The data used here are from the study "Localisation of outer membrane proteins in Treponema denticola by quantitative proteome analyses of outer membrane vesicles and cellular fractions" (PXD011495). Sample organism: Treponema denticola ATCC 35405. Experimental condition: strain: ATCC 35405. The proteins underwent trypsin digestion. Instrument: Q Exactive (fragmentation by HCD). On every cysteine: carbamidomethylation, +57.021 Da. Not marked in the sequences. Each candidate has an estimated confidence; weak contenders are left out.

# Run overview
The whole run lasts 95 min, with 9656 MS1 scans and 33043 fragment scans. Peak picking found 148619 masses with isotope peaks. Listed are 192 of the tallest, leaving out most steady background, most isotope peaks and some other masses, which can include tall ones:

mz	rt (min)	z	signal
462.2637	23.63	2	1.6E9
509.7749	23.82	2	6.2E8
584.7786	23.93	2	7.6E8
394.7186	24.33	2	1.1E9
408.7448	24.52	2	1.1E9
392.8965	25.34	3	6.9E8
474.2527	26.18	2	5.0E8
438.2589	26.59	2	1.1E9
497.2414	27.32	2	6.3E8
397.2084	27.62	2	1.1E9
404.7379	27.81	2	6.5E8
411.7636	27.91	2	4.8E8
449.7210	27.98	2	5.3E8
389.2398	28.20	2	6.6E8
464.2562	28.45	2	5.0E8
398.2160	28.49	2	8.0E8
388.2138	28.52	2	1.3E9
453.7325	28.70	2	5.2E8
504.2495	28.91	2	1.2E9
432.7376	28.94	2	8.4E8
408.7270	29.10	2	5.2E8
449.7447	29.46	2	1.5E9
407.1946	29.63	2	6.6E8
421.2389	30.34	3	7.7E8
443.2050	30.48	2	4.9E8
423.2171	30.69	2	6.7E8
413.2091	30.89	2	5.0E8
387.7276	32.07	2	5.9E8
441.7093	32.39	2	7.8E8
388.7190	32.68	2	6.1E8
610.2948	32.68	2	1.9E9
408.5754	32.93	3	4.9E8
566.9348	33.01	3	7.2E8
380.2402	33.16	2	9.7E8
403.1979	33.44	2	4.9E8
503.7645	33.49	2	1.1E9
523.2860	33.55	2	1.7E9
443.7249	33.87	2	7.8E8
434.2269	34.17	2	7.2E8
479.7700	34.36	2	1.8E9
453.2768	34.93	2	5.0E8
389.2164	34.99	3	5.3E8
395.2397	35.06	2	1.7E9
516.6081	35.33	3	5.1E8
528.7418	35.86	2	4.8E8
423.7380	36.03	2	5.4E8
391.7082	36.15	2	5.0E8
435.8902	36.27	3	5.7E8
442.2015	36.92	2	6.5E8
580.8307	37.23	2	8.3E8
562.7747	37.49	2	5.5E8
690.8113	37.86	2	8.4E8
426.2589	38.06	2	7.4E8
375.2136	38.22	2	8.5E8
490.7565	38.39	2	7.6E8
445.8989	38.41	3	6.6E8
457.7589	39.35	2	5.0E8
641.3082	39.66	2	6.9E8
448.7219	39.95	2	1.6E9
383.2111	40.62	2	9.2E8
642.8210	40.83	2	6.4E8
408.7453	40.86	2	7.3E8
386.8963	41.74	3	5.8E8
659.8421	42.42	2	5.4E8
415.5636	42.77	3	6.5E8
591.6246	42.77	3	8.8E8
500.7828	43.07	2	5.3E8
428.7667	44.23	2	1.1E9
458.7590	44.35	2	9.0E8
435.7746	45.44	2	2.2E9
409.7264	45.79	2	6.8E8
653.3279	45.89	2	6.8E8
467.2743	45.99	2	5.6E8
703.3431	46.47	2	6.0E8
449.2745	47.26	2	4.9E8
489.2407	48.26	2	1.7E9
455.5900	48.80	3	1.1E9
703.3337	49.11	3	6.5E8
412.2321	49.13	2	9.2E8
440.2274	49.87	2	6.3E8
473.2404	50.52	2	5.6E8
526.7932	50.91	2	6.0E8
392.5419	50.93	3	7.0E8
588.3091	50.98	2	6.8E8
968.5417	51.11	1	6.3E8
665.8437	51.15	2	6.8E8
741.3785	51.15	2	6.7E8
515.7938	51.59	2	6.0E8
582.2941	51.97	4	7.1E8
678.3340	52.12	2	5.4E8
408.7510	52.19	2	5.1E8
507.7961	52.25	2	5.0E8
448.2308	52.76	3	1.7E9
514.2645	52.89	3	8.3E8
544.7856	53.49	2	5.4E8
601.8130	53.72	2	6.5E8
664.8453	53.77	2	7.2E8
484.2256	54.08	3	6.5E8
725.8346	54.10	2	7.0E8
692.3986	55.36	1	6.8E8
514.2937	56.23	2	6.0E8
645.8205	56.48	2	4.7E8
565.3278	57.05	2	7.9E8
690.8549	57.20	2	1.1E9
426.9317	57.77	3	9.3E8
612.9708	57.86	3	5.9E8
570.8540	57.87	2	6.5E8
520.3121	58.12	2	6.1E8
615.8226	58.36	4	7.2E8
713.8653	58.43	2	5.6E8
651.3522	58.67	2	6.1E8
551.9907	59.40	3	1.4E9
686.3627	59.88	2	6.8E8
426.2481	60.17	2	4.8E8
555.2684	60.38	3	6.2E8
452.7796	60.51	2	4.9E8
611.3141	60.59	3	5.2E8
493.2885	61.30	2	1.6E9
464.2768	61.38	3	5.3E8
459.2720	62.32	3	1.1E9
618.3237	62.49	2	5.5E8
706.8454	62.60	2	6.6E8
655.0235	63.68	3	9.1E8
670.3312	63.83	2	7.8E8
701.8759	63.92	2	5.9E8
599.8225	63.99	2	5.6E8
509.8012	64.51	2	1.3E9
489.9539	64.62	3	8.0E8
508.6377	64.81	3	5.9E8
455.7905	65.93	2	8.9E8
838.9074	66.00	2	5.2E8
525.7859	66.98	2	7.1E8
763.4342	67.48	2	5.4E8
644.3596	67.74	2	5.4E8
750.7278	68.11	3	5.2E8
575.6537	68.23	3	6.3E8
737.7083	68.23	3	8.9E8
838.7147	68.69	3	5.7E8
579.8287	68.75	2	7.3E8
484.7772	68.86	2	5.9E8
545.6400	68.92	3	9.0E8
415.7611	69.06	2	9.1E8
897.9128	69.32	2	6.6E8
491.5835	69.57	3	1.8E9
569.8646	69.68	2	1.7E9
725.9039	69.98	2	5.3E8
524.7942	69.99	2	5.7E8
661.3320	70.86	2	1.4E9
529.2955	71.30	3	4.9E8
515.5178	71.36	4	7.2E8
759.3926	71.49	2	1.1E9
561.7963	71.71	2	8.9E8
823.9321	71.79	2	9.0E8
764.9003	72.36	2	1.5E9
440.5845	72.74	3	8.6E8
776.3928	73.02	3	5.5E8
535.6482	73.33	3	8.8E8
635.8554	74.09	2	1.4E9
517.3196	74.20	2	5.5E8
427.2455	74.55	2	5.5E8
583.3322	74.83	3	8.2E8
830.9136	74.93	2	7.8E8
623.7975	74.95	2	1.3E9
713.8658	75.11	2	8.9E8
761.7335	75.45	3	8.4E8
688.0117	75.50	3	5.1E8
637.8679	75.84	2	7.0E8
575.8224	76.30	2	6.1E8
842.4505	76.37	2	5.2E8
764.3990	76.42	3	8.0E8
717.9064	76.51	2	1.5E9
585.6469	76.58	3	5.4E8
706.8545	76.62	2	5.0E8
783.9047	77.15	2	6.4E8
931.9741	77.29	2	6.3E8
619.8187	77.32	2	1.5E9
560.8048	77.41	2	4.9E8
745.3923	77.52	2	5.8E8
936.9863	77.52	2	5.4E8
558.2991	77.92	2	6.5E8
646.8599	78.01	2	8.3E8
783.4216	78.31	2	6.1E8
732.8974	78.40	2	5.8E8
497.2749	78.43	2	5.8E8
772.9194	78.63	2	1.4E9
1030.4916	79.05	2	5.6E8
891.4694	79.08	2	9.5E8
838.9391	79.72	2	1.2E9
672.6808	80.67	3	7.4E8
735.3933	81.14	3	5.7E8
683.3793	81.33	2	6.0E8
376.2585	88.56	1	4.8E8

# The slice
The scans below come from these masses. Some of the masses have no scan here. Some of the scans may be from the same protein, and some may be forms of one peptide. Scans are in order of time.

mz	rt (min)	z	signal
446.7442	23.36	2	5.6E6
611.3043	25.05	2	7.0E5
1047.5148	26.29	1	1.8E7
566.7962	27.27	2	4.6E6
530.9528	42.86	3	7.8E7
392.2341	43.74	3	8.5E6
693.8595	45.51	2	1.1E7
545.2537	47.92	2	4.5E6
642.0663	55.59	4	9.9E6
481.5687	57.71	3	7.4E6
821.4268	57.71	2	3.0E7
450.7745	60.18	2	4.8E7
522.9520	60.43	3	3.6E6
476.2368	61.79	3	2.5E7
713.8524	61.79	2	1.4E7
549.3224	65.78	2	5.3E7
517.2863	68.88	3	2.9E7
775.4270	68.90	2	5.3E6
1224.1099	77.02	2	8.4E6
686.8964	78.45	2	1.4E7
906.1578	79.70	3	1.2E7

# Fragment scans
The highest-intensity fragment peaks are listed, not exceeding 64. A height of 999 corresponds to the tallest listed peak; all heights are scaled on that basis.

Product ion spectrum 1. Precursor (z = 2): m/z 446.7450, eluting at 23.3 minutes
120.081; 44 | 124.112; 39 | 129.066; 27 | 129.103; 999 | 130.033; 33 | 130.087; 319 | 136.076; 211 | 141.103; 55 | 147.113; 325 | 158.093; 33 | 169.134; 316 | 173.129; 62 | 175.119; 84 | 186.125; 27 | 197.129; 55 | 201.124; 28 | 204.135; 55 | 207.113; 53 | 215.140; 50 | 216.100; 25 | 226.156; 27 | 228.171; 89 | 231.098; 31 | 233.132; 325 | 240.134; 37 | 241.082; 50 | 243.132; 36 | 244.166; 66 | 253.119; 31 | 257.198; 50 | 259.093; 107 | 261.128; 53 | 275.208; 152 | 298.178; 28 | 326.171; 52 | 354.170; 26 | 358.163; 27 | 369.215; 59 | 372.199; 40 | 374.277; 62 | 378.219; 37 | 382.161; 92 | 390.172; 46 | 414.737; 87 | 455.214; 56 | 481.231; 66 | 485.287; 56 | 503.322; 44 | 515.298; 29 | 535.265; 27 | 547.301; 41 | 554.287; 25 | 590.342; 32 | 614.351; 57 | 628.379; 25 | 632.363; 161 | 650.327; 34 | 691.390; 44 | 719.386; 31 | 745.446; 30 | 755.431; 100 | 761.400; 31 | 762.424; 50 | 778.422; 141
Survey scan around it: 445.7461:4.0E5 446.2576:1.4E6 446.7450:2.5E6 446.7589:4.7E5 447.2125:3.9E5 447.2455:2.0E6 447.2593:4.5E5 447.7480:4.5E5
Candidate peptides:
1) M[+15.9949]IEEVKK (near certain, 99%)
Protein: Ribosome-recycling factor (frr, P61310)
Identified fragments: 129.103 (y(1)-H2O), 130.087 (y(1)-NH3), 147.113 (y(1)), 197.129 (b(2)-CH4SO), 233.132 (a(2)), 257.198 (y(2)-H2O), 261.128 (b(2)), 275.208 (y(2)), 326.171 (b(3)-CH4SO), 358.163 (int(EEV)), 374.277 (y(3)), 390.172 (b(3)), 455.214 (b(4)-CH4SO), 503.322 (y(4)), 554.287 (b(5)-CH4SO), 614.351 (y(5)-H2O), 632.363 (y(5)), 745.446 (y(6))

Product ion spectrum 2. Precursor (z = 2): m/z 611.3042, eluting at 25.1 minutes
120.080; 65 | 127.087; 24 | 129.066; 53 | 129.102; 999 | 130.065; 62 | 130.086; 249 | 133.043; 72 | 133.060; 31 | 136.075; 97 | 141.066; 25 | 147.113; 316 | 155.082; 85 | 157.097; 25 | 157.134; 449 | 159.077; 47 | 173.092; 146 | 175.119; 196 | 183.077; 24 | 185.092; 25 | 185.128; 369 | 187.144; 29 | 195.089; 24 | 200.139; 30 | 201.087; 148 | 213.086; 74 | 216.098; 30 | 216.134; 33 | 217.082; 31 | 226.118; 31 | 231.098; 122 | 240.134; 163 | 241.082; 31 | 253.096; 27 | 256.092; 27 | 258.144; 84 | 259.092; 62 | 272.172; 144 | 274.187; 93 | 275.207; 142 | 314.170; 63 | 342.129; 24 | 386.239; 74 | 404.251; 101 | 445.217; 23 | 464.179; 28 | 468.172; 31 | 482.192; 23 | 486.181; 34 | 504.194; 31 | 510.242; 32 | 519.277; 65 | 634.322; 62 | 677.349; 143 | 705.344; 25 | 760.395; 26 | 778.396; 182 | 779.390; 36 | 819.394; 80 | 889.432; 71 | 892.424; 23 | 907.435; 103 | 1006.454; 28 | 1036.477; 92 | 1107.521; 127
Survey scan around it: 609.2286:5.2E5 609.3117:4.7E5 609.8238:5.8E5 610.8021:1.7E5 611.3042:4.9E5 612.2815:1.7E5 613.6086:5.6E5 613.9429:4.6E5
Candidate peptides: unassigned

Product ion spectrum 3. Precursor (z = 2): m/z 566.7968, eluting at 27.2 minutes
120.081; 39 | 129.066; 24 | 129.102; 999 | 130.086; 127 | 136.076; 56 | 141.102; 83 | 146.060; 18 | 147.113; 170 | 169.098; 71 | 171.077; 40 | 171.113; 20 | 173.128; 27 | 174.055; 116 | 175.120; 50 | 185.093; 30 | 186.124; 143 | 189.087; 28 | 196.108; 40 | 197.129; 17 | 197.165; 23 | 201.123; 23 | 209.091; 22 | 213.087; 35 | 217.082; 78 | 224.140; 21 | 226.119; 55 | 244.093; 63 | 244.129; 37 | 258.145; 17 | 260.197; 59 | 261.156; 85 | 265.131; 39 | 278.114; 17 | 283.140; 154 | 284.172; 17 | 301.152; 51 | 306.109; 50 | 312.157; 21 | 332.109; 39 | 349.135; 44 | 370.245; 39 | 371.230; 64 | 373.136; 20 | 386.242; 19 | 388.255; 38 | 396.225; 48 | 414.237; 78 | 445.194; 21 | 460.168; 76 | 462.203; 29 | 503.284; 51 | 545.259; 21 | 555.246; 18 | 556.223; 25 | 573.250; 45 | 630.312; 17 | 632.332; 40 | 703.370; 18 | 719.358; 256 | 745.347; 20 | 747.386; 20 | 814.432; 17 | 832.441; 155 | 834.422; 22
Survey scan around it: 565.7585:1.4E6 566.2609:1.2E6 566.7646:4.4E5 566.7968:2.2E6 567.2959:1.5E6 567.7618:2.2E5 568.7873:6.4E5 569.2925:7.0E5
Candidate peptides:
1) DGKISEDQLK (near certain, 99%)
Protein: Ribosome-recycling factor (frr, P61310)
Identified fragments: 129.102 (y(1)-H2O), 130.086 (y(1)-NH3), 147.113 (y(1)), 260.197 (y(2)), 283.140 (b(3)-H2O), 301.152 (b(3)), 332.109 (int(SED)), 370.245 (y(3)-H2O), 371.230 (y(3)-NH3), 373.136 (int(EDQ)), 386.242 (a(4)), 388.255 (y(3)), 396.225 (b(4)-H2O), 414.237 (b(4)), 445.194 (int(ISED)), 460.168 (int(SEDQ)), 503.284 (y(4)), 630.312 (b(6)), 632.332 (y(5)), 719.358 (y(6)), 745.347 (b(7)), 814.432 (y(7)-H2O), 832.441 (y(7))

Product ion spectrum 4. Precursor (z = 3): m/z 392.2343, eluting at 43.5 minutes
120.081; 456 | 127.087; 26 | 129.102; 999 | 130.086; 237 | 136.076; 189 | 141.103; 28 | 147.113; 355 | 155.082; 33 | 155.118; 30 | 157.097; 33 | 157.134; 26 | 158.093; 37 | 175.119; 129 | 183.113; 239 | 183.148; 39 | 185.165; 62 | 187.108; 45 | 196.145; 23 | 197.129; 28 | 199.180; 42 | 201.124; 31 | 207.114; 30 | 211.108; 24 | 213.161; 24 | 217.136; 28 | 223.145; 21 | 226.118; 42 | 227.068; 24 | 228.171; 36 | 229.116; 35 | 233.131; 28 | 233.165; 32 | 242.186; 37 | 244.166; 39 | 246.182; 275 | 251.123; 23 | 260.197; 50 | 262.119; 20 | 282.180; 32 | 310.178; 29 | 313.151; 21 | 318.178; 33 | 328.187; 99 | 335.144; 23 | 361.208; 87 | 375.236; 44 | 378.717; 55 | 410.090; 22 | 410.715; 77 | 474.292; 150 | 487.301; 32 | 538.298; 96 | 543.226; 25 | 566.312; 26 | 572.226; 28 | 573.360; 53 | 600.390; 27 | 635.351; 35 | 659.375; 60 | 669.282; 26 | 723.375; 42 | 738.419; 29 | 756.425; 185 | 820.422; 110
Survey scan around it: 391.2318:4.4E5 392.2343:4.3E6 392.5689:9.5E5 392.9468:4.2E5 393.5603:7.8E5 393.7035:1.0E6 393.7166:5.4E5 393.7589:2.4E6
Candidate peptides: no reliable match

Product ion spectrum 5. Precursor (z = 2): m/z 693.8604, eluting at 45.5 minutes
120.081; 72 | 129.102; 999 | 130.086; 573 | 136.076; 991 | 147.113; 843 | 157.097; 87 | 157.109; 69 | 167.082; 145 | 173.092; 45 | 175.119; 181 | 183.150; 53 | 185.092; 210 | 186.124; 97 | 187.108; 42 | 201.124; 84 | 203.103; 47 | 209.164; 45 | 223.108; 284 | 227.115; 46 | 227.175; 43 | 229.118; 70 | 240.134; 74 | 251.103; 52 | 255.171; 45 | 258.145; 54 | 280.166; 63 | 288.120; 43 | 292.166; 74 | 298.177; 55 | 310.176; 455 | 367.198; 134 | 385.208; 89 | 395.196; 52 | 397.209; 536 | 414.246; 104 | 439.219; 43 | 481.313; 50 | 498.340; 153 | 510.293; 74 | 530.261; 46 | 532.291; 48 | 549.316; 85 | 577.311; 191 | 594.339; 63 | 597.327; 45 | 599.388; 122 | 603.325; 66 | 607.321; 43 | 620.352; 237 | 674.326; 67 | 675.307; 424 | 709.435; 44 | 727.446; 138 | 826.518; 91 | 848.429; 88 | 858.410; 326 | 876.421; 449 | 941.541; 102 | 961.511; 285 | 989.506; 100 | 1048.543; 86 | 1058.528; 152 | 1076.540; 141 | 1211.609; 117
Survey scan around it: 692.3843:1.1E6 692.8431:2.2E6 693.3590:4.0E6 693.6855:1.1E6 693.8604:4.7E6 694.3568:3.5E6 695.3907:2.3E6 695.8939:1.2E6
Candidate peptides:
1) RSGLYDPSISYK with an M+1 precursor (near certain, 99%)
Protein: Treponemal membrane protein, putative (TDE_2433, Q73JI5)
Identified fragments: 129.102 (y(1)-H2O), 130.086 (y(1)-NH3), 136.076 (immonium Y), 147.113 (y(1)), 157.097 (int(PS-CO)), 167.082 (int(PS-H2O)), 185.092 (int(PS)), 201.124 (int(SI)), 223.108 (int(SY-CO)), 227.115 (b(2)-NH3), 240.134 (int(SGL-H2O)), 251.103 (int(SY)), 258.145 (int(SGL)), 280.166 (int(PSI-H2O)), 292.166 (y(2)-H2O), 298.177 (int(PSI)), 310.176 (y(2)), 385.208 (int(PSIS)), 395.196 (b(7)++), 397.209 (y(3)), 414.246 (b(4)), 510.293 (y(4)), 530.261 (b(10)-NH3++), 549.316 (a(5)), 577.311 (b(5)), 597.327 (y(5)), 674.326 (b(6)-H2O), 675.307 (b(6)-NH3), 848.429 (a(8)), 858.410 (b(8)-H2O), 876.421 (b(8)), 961.511 (a(9)), 989.506 (b(9)), 1048.543 (a(10)), 1058.528 (b(10)-H2O), 1076.540 (b(10))

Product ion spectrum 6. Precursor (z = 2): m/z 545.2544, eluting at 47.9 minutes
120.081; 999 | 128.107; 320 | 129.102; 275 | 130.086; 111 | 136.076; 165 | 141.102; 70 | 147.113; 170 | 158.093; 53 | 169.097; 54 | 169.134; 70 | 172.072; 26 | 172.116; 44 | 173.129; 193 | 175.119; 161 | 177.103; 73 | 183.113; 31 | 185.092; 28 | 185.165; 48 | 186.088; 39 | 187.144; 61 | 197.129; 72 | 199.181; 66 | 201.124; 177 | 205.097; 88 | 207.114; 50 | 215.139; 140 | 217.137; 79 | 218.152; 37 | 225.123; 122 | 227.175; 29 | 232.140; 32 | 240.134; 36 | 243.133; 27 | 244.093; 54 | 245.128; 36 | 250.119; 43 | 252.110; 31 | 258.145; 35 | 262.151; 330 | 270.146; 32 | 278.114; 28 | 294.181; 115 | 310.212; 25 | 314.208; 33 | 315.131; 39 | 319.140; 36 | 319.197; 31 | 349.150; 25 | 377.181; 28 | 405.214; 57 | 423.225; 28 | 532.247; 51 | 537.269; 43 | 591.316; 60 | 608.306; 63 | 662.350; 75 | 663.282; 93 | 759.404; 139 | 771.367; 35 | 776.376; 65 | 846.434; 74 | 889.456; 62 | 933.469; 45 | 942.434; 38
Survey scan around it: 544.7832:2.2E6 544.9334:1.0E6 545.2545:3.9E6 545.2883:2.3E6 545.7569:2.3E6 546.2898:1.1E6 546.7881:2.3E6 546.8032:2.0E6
Candidate peptides:
1) FGNYANEFK (near certain, 99%)
Protein: NADPH-dependent FMN reductase-like domain-containing protein (TDE_0357, Q73QT6)
Identified fragments: 120.081 (immonium F), 129.102 (y(1)-H2O), 130.086 (y(1)-NH3), 136.076 (immonium Y), 147.113 (y(1)), 177.103 (a(2)), 205.097 (b(2)), 294.181 (y(2)), 315.131 (int(ANE)), 319.140 (b(3)), 349.150 (int(NYA)), 377.181 (y(6)-H2O++), 405.214 (y(3)-H2O), 423.225 (y(3)), 537.269 (y(4)), 608.306 (y(5)), 771.367 (y(6)), 942.434 (y(8))

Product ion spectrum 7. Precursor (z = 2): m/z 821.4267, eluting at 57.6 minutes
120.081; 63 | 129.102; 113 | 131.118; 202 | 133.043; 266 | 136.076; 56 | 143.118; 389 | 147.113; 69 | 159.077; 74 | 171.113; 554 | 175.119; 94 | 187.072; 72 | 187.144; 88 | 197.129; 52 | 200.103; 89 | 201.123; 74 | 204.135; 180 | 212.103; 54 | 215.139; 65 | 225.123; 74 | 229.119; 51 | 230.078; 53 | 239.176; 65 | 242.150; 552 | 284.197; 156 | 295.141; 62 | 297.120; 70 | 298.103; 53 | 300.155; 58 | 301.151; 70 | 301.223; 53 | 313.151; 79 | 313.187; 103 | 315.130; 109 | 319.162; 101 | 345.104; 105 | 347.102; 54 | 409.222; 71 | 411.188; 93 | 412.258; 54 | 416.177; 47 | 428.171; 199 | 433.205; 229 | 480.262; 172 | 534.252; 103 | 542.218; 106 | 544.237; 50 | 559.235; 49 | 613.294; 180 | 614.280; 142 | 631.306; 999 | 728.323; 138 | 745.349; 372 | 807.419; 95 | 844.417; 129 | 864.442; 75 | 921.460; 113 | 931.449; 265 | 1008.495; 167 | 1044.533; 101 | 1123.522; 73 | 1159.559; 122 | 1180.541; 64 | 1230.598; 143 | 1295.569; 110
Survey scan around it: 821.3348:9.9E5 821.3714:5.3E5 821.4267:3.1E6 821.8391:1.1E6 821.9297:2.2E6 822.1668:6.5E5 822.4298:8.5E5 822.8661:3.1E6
Candidate peptides:
1) AVLQADLSVNPTNDGK (near certain, 99%)
Protein: Ribosome-recycling factor (frr, P61310)
Identified fragments: 129.102 (y(1)-H2O), 143.118 (a(2)), 147.113 (y(1)), 159.077 (int(AD-CO)), 171.113 (b(2)), 187.072 (int(AD)), 200.103 (int(QA)), 201.123 (int(LS)), 204.135 (y(2)), 212.103 (int(NP)), 229.119 (int(DL)), 230.078 (int(ND)), 242.150 (int(LQ)), 284.197 (b(3)), 295.141 (int(NPT-H2O)), 300.155 (int(ADL)), 301.151 (y(3)-H2O), 313.151 (int(NPT)), 313.187 (int(LQA)), 315.130 (int(QAD)), 319.162 (y(3)), 412.258 (b(4)), 416.177 (y(4)-NH3), 433.205 (y(4)), 534.252 (y(5)), 613.294 (y(6)-H2O), 614.280 (y(6)-NH3), 631.306 (y(6)), 728.323 (y(7)-NH3), 745.349 (y(7)), 844.417 (y(8)), 931.449 (y(9)), 1044.533 (y(10)), 1159.559 (y(11)), 1230.598 (y(12))

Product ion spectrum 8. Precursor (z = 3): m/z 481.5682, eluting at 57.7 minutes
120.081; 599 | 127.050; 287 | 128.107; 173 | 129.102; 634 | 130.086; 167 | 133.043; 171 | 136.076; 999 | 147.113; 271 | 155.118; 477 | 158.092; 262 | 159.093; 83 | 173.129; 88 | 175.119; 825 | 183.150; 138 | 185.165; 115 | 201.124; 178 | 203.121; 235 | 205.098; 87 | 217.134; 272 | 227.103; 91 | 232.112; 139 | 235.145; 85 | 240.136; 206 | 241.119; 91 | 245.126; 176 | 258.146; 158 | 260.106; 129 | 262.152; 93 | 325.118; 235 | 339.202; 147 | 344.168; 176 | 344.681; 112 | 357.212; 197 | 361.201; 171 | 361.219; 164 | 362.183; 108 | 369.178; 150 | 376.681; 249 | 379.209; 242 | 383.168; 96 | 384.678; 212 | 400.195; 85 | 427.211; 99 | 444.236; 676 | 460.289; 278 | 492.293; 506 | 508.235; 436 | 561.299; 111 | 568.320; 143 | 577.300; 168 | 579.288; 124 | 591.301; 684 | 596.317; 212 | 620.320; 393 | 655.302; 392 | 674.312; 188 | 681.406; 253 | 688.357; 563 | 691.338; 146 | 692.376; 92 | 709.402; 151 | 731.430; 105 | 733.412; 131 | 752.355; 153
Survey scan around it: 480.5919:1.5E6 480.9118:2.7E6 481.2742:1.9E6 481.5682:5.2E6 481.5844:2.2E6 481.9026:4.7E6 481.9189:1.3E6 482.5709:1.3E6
Candidate peptides:
1) KEVYGNPFM[+15.9949]WR (near certain, 99%)
Protein: Treponemal membrane protein, putative (TDE_2433, Q73JI5)
Identified fragments: 120.081 (immonium F), 136.076 (immonium Y), 158.092 (y(1)-NH3), 159.093 (immonium W), 175.119 (y(1)), 240.136 (b(2)-H2O), 241.119 (b(2)-NH3), 258.146 (b(2)), 339.202 (b(3)-H2O), 344.168 (y(2)-NH3), 344.681 (y(5)-CH4SO++), 357.212 (b(3)), 361.201 (y(2)), 376.681 (y(5)++), 444.236 (y(3)-CH4SO), 508.235 (y(3)), 577.300 (b(5)), 591.301 (y(4)-CH4SO), 655.302 (y(4)), 674.312 (b(6)-NH3), 688.357 (y(5)-CH4SO), 691.338 (b(6)), 752.355 (y(5))

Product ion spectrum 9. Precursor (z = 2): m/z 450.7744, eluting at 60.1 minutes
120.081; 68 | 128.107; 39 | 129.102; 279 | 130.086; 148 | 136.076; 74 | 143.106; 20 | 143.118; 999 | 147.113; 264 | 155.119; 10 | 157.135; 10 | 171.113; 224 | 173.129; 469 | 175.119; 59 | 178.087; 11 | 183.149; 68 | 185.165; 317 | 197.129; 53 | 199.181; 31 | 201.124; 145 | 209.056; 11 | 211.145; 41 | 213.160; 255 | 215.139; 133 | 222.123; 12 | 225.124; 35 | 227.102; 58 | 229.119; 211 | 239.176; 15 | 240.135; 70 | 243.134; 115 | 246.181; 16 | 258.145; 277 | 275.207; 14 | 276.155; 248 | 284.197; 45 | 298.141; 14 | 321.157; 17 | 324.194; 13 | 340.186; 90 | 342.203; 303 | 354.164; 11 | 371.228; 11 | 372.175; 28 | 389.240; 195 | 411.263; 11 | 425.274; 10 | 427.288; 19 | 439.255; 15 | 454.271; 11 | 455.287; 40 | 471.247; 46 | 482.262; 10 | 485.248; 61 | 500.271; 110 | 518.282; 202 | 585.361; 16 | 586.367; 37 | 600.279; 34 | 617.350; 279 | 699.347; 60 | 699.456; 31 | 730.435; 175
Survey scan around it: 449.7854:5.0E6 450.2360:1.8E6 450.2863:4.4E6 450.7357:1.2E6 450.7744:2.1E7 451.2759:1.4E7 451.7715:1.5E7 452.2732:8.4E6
Candidate peptides:
1) GLLVEIEK (near certain, 99%)
Protein: Ribosome-recycling factor (frr, P61310)
Identified fragments: 129.102 (y(1)-H2O), 130.086 (y(1)-NH3), 143.118 (a(2)), 147.113 (y(1)), 171.113 (b(2)), 185.165 (int(LV-CO)), 201.124 (int(VE-CO)), 213.160 (int(LV)), 215.139 (int(EI-CO)), 225.124 (int(EI-H2O)), 229.119 (int(VE)), 243.134 (int(EI)), 258.145 (y(2)-H2O), 276.155 (y(2)), 284.197 (b(3)), 324.194 (int(LVE-H2O)), 342.203 (int(LVE)), 354.164 (int(EIE-H2O)), 371.228 (y(3)-H2O), 372.175 (int(EIE)), 389.240 (y(3)), 455.287 (int(LLVE)), 471.247 (int(VEIE)), 500.271 (y(4)-H2O), 518.282 (y(4)), 617.350 (y(5)), 730.435 (y(6))

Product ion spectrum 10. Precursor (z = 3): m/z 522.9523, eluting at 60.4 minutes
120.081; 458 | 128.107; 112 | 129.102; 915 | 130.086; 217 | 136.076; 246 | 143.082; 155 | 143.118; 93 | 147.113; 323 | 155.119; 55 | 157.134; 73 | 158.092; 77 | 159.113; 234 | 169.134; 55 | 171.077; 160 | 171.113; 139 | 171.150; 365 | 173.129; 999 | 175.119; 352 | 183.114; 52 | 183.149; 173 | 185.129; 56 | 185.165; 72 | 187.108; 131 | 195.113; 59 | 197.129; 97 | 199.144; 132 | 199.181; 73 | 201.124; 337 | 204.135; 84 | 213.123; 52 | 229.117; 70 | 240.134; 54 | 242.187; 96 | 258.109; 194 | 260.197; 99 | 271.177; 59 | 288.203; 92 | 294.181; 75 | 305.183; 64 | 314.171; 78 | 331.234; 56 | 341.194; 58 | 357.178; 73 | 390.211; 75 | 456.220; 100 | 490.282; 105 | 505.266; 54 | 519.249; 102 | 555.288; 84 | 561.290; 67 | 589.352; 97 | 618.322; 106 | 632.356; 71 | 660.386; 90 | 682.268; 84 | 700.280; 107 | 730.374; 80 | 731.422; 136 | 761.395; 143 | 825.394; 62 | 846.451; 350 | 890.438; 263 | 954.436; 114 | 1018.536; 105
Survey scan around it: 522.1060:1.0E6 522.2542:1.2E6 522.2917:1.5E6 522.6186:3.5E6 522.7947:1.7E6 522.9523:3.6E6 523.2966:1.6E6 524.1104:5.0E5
Candidate peptides:
1) TVVALKEEFNM[+15.9949]LR with an M+1 precursor (likely, 65%)
Protein: Ribosome-recycling factor (frr, P61310), if the peptide is right
Identified fragments: 120.081 (immonium F), 158.092 (y(1)-NH3), 173.129 (a(2)), 175.119 (y(1)), 183.114 (b(2)-H2O), 201.124 (b(2)), 271.177 (y(2)-NH3), 288.203 (y(2)), 632.356 (y(5)-CH4SO), 761.395 (y(6)-CH4SO), 825.394 (y(6)), 890.438 (y(7)-CH4SO), 954.436 (y(7)), 1018.536 (y(8)-CH4SO)

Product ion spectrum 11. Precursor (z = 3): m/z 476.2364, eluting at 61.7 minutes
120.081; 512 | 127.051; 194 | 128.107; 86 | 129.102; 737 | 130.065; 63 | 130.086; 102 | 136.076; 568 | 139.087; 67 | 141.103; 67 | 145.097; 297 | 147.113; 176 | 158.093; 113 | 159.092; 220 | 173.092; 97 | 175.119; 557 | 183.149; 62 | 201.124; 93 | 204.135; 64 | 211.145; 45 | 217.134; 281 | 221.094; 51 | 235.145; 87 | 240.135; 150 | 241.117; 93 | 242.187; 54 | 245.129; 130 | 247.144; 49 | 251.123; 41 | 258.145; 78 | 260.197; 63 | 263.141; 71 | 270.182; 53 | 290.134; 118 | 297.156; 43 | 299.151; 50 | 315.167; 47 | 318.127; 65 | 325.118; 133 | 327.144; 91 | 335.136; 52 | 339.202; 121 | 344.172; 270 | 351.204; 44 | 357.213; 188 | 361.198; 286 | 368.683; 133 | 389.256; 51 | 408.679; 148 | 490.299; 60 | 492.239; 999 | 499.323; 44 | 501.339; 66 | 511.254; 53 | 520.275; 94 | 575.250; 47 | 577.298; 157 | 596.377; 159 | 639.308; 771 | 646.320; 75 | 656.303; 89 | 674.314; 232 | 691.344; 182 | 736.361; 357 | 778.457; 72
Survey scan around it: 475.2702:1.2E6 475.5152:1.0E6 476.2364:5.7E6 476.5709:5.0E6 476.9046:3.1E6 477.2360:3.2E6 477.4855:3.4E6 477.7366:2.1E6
Against scan 8, this peptide measures about 16.00 Da lighter. Recurring here: that scan's b(2), b(3), b(5), b(6), y(1) and y(2). Shifted by that mass, divided by the ion's charge: that scan's y(3) to 492.239, y(4) to 639.308, y(5) to 736.361, y(5)++ to 368.683.
Candidate peptides:
1) KEVYGNPFMWR (near certain, 99%)
Protein: Treponemal membrane protein, putative (TDE_2433, Q73JI5)
Identified fragments: 120.081 (immonium F), 136.076 (immonium Y), 158.093 (y(1)-NH3), 159.092 (immonium W), 175.119 (y(1)), 217.134 (int(PF-CO)), 221.094 (int(YG)), 235.145 (int(VY-CO)), 240.135 (b(2)-H2O), 241.117 (b(2)-NH3), 245.129 (int(PF)), 258.145 (b(2)), 263.141 (int(VY)), 290.134 (int(MW-CO)), 318.127 (int(MW)), 335.136 (int(YGN)), 339.202 (b(3)-H2O), 344.172 (y(2)-NH3), 357.213 (b(3)), 361.198 (y(2)), 368.683 (y(5)++), 492.239 (y(3)), 520.275 (b(4)), 577.298 (b(5)), 639.308 (y(4)), 674.314 (b(6)-NH3), 691.344 (b(6)), 736.361 (y(5))

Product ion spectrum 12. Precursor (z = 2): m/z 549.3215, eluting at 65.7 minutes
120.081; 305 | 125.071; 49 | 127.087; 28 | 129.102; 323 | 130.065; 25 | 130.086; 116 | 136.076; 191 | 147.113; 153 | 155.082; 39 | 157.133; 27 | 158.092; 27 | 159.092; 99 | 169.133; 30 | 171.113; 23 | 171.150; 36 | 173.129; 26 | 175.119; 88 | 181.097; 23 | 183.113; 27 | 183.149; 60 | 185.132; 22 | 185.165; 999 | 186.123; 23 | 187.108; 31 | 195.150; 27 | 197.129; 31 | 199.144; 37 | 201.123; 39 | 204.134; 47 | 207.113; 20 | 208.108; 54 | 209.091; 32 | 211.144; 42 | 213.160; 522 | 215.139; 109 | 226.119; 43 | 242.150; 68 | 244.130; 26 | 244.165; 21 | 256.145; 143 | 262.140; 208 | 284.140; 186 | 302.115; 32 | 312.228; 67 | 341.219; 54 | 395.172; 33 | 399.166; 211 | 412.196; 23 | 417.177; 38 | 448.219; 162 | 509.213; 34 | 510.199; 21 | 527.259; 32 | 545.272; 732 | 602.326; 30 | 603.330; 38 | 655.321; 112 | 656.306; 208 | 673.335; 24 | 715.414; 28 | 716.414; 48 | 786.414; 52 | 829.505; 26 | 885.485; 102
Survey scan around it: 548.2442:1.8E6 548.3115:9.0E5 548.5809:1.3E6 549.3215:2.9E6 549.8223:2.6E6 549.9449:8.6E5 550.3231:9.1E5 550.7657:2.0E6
Candidate peptides:
1) LVVIQPWDK (near certain, 99%)
Protein: Ribosome-recycling factor (frr, P61310)
Identified fragments: 129.102 (y(1)-H2O), 130.086 (y(1)-NH3), 147.113 (y(1)), 159.092 (immonium W), 171.150 (int(VV-CO)), 185.165 (a(2)), 195.150 (b(2)-H2O), 199.144 (int(VV)), 213.160 (b(2)), 226.119 (int(QP)), 242.150 (int(IQ)), 244.130 (y(2)-H2O), 256.145 (int(PW-CO)), 262.140 (y(2)), 284.140 (int(PW)), 302.115 (int(WD)), 312.228 (b(3)), 341.219 (int(VIQ)), 399.166 (int(PWD)), 412.196 (int(QPW)), 448.219 (y(3)), 527.259 (y(4)-H2O), 545.272 (y(4)), 655.321 (y(5)-H2O), 656.306 (y(5)-NH3), 673.335 (y(5)), 786.414 (y(6)), 885.485 (y(7))

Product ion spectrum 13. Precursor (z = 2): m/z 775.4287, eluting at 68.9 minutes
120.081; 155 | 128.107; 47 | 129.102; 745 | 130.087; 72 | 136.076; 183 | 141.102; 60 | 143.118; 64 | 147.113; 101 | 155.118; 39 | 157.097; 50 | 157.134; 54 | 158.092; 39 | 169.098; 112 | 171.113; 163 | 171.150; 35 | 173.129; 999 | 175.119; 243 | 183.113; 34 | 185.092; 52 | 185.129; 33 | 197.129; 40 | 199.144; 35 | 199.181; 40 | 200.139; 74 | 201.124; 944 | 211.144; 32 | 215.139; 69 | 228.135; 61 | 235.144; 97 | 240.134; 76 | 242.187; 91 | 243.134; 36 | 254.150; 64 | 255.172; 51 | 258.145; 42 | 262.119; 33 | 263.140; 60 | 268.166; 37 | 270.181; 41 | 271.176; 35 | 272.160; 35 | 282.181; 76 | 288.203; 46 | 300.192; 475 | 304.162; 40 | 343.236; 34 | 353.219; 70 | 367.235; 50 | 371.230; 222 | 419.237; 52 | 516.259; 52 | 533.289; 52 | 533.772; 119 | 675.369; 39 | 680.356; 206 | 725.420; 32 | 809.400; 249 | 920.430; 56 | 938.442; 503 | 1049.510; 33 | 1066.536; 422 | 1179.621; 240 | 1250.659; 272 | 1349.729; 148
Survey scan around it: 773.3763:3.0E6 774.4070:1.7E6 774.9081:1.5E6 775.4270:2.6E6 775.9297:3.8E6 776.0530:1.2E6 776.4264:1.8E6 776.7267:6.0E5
Candidate peptides:
1) TVVALKEEFNMLR (near certain, 99%)
Protein: Ribosome-recycling factor (frr, P61310)
Identified fragments: 120.081 (immonium F), 143.118 (int(VA-CO)), 157.134 (int(AL-CO)), 158.092 (y(1)-NH3), 171.113 (int(VA)), 171.150 (int(VV-CO)), 173.129 (a(2)), 175.119 (y(1)), 183.113 (b(2)-H2O), 185.129 (int(AL)), 199.144 (int(VV)), 201.124 (b(2)), 240.134 (int(KE-H2O)), 242.187 (int(LK)), 258.145 (int(KE)), 262.119 (int(FN)), 270.181 (int(VVA)), 271.176 (y(2)-NH3), 282.181 (b(3)-H2O), 288.203 (y(2)), 300.192 (b(3)), 343.236 (a(4)), 353.219 (b(4)-H2O), 371.230 (b(4)), 516.259 (y(4)-NH3), 533.289 (y(4)), 533.772 (y(8)++), 675.369 (y(11)++), 680.356 (y(5)), 809.400 (y(6)), 920.430 (y(7)-H2O), 938.442 (y(7)), 1049.510 (y(8)-NH3), 1066.536 (y(8)), 1179.621 (y(9)), 1250.659 (y(10)), 1349.729 (y(11))

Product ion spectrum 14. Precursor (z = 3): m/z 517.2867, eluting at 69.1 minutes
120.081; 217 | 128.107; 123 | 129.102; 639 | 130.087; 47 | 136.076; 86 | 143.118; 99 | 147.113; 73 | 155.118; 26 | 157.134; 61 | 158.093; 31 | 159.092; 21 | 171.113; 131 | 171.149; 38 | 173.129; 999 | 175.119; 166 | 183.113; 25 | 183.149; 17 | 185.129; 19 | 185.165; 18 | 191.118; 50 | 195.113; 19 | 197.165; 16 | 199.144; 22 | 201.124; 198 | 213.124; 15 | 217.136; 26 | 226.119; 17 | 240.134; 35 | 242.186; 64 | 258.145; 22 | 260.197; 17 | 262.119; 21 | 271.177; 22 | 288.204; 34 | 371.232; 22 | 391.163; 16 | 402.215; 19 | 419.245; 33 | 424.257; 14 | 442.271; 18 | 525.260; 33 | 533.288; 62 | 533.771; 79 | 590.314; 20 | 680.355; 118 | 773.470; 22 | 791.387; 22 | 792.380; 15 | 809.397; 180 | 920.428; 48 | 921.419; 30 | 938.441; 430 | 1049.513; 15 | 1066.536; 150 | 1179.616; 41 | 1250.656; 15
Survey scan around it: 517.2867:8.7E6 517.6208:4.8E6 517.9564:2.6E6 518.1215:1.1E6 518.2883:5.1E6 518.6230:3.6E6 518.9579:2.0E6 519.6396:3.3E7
Same neutral mass as scan 13, at another charge and at about the same time. The peaks in common include scan 13's y(4), y(5), y(6), y(7), y(8), y(8)++, y(9) and y(10).
Candidate peptides:
1) TVVALKEEFNMLR (near certain, 99%)
Protein: Ribosome-recycling factor (frr, P61310)
Identified fragments: 120.081 (immonium F), 143.118 (int(VA-CO)), 157.134 (int(AL-CO)), 158.093 (y(1)-NH3), 171.113 (int(VA)), 171.149 (int(VV-CO)), 173.129 (a(2)), 175.119 (y(1)), 183.113 (b(2)-H2O), 185.129 (int(AL)), 199.144 (int(VV)), 201.124 (b(2)), 240.134 (int(KE-H2O)), 242.186 (int(LK)), 258.145 (int(KE)), 262.119 (int(FN)), 271.177 (y(2)-NH3), 288.204 (y(2)), 371.232 (b(4)), 391.163 (int(EFN)), 402.215 (y(3)-NH3), 419.245 (y(3)), 525.260 (y(8)-NH3++), 533.288 (y(4)), 533.771 (y(8)++), 590.314 (y(9)++), 680.355 (y(5)), 791.387 (y(6)-H2O), 809.397 (y(6)), 920.428 (y(7)-H2O), 921.419 (y(7)-NH3), 938.441 (y(7)), 1049.513 (y(8)-NH3), 1066.536 (y(8)), 1179.616 (y(9)), 1250.656 (y(10))

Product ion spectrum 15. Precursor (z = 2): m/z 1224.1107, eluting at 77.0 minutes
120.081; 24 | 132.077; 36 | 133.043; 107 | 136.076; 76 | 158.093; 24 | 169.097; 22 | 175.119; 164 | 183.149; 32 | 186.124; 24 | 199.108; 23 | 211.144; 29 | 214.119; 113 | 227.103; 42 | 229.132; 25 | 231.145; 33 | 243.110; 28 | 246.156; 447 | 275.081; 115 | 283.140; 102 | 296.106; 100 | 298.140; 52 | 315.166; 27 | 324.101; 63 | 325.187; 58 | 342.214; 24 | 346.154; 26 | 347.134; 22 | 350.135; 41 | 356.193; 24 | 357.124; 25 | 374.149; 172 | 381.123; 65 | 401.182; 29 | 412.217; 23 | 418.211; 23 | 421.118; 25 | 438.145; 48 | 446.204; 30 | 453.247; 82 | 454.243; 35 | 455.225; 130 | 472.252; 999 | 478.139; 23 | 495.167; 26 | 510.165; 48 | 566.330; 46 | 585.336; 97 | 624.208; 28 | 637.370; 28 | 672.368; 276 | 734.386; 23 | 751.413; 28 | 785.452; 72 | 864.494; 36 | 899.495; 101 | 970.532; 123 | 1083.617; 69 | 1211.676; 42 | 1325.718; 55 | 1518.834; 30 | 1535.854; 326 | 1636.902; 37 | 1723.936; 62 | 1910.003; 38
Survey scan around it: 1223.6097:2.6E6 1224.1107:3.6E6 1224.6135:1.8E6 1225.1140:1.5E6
Candidate peptides:
1) VNCYGESTPLNQLANISIPEAR with an M+1 precursor (near certain, 99%)
Protein: Ribosome-recycling factor (frr, P61310)
Identified fragments: 133.043 (immonium C(cam)), 136.076 (immonium Y), 158.093 (y(1)-NH3), 175.119 (y(1)), 183.149 (int(PL-CO)), 186.124 (a(2)), 199.108 (int(TP)), 211.144 (int(PL)), 214.119 (b(2)), 227.103 (int(PE)), 229.132 (y(2)-NH3), 243.110 (int(NQ)), 246.156 (y(2)), 275.081 (int(NC)), 296.106 (int(CY-CO)), 298.140 (int(PEA)), 315.166 (int(NIS)), 324.101 (int(CY)), 325.187 (int(PLN)), 346.154 (a(3)), 350.135 (int(YGE)), 356.193 (int(LNQ)), 357.124 (b(3)-NH3), 374.149 (b(3)), 381.123 (int(CYG)), 438.145 (int(NCY)), 453.247 (int(PLNQ)), 454.243 (y(4)-H2O), 455.225 (y(4)-NH3), 472.252 (y(4)), 495.167 (int(NCYG)), 510.165 (int(CYGE)), 566.330 (int(PLNQL)), 585.336 (y(5)), 637.370 (int(PLNQLA)), 672.368 (y(6)), 785.452 (y(7)), 899.495 (y(8)), 970.532 (y(9)), 1083.617 (y(10)), 1211.676 (y(11)), 1325.718 (y(12)), 1518.834 (y(14)-NH3), 1535.854 (y(14)), 1636.902 (y(15)), 1723.936 (y(16)), 1910.003 (y(18))

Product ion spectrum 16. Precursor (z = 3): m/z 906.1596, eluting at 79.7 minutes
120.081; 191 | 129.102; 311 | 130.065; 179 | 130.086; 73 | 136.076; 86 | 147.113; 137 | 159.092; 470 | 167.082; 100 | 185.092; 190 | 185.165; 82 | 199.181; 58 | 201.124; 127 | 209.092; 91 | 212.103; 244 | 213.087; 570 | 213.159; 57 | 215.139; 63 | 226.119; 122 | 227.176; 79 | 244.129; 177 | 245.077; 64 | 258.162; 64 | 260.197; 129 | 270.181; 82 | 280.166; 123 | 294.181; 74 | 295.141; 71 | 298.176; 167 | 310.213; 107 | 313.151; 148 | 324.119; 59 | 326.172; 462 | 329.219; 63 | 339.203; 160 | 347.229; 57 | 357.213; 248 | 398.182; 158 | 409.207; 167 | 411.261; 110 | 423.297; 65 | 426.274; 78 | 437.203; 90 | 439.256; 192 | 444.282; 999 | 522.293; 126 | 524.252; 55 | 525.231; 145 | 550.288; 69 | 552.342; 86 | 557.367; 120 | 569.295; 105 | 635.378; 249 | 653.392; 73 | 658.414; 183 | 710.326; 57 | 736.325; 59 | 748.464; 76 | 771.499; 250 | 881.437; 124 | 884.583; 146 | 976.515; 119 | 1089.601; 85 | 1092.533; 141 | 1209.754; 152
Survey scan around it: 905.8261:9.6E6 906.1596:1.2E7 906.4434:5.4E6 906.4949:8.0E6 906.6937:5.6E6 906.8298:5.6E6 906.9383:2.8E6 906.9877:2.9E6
Candidate peptides:
1) DKLPDPTNPNWVEPDIILTIPSIK with an M+1 precursor (near certain, 99%)
Protein: Treponemal membrane protein, putative (TDE_2433, Q73JI5)
Identified fragments: 129.102 (y(1)-H2O), 130.086 (y(1)-NH3), 147.113 (y(1)), 159.092 (immonium W), 167.082 (int(PS-H2O)), 185.092 (int(PS)), 199.181 (int(II-CO)), 201.124 (int(SI)), 212.103 (int(NP)), 213.087 (int(PD)), 215.139 (int(LT)), 226.119 (b(2)-H2O), 227.176 (int(II)), 244.129 (b(2)), 260.197 (y(2)), 270.181 (y(5)-H2O++), 280.166 (int(IPS-H2O)), 295.141 (int(PTN-H2O)), 298.176 (int(IPS)), 313.151 (int(PTN)), 326.172 (int(LPD)), 329.219 (a(3)), 339.203 (b(3)-H2O), 347.229 (y(3)), 357.213 (b(3)), 398.182 (int(PNW)), 411.261 (int(IPSI)), 426.274 (y(4)-H2O), 439.256 (int(PDII)), 444.282 (y(4)), 525.231 (int(PDPTN)), 552.342 (int(PDIIL)), 557.367 (y(5)), 569.295 (b(5)), 653.392 (int(PDIILT)), 658.414 (y(6)), 710.326 (int(PTNPNW)), 771.499 (y(7)), 881.437 (b(8)), 884.583 (y(8)), 1092.533 (b(10)), 1209.754 (y(11))

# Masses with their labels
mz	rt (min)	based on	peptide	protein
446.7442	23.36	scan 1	M[+15.9949]IEEVKK	frr
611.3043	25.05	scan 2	unknown	-
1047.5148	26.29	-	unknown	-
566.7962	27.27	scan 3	DGKISEDQLK	frr
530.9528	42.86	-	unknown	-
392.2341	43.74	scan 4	unknown	-
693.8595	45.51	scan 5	RSGLYDPSISYK with an M+1 precursor	Treponemal membrane protein, putative (Q73JI5)
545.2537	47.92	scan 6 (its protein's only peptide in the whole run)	FGNYANEFK	NADPH-dependent FMN reductase-like domain-containing protein (Q73QT6) (rests on one peptide)
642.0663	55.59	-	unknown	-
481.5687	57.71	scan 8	KEVYGNPFM[+15.9949]WR	Treponemal membrane protein, putative (Q73JI5)
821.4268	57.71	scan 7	AVLQADLSVNPTNDGK	frr
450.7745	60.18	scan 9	GLLVEIEK	frr
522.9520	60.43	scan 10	TVVALKEEFNM[+15.9949]LR with an M+1 precursor (uncertain)	frr, if the peptide is right
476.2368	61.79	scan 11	KEVYGNPFMWR	Treponemal membrane protein, putative (Q73JI5)
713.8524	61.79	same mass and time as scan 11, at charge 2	KEVYGNPFMWR	Treponemal membrane protein, putative (Q73JI5)
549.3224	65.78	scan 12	LVVIQPWDK	frr
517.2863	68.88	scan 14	TVVALKEEFNMLR	frr
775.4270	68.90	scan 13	TVVALKEEFNMLR	frr
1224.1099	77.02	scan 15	VNCYGESTPLNQLANISIPEAR with an M+1 precursor	frr
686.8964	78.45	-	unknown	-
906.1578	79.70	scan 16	DKLPDPTNPNWVEPDIILTIPSIK with an M+1 precursor	Treponemal membrane protein, putative (Q73JI5)

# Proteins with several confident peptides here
- Scans 1, 3, 7, 9, 12, 13, 14 and 15: 7 peptides of Ribosome-recycling factor (frr, P61310). These scans cover residues 1-7, 16-28, 42-96 and 145-154 of its 185 residues. Scan 10 may belong here too.
- Scans 5, 8, 11 and 16: 3 peptides of Treponemal membrane protein, putative (TDE_2433, Q73JI5). These scans cover residues 174-184, 192-215 and 219-230 of its 233 residues.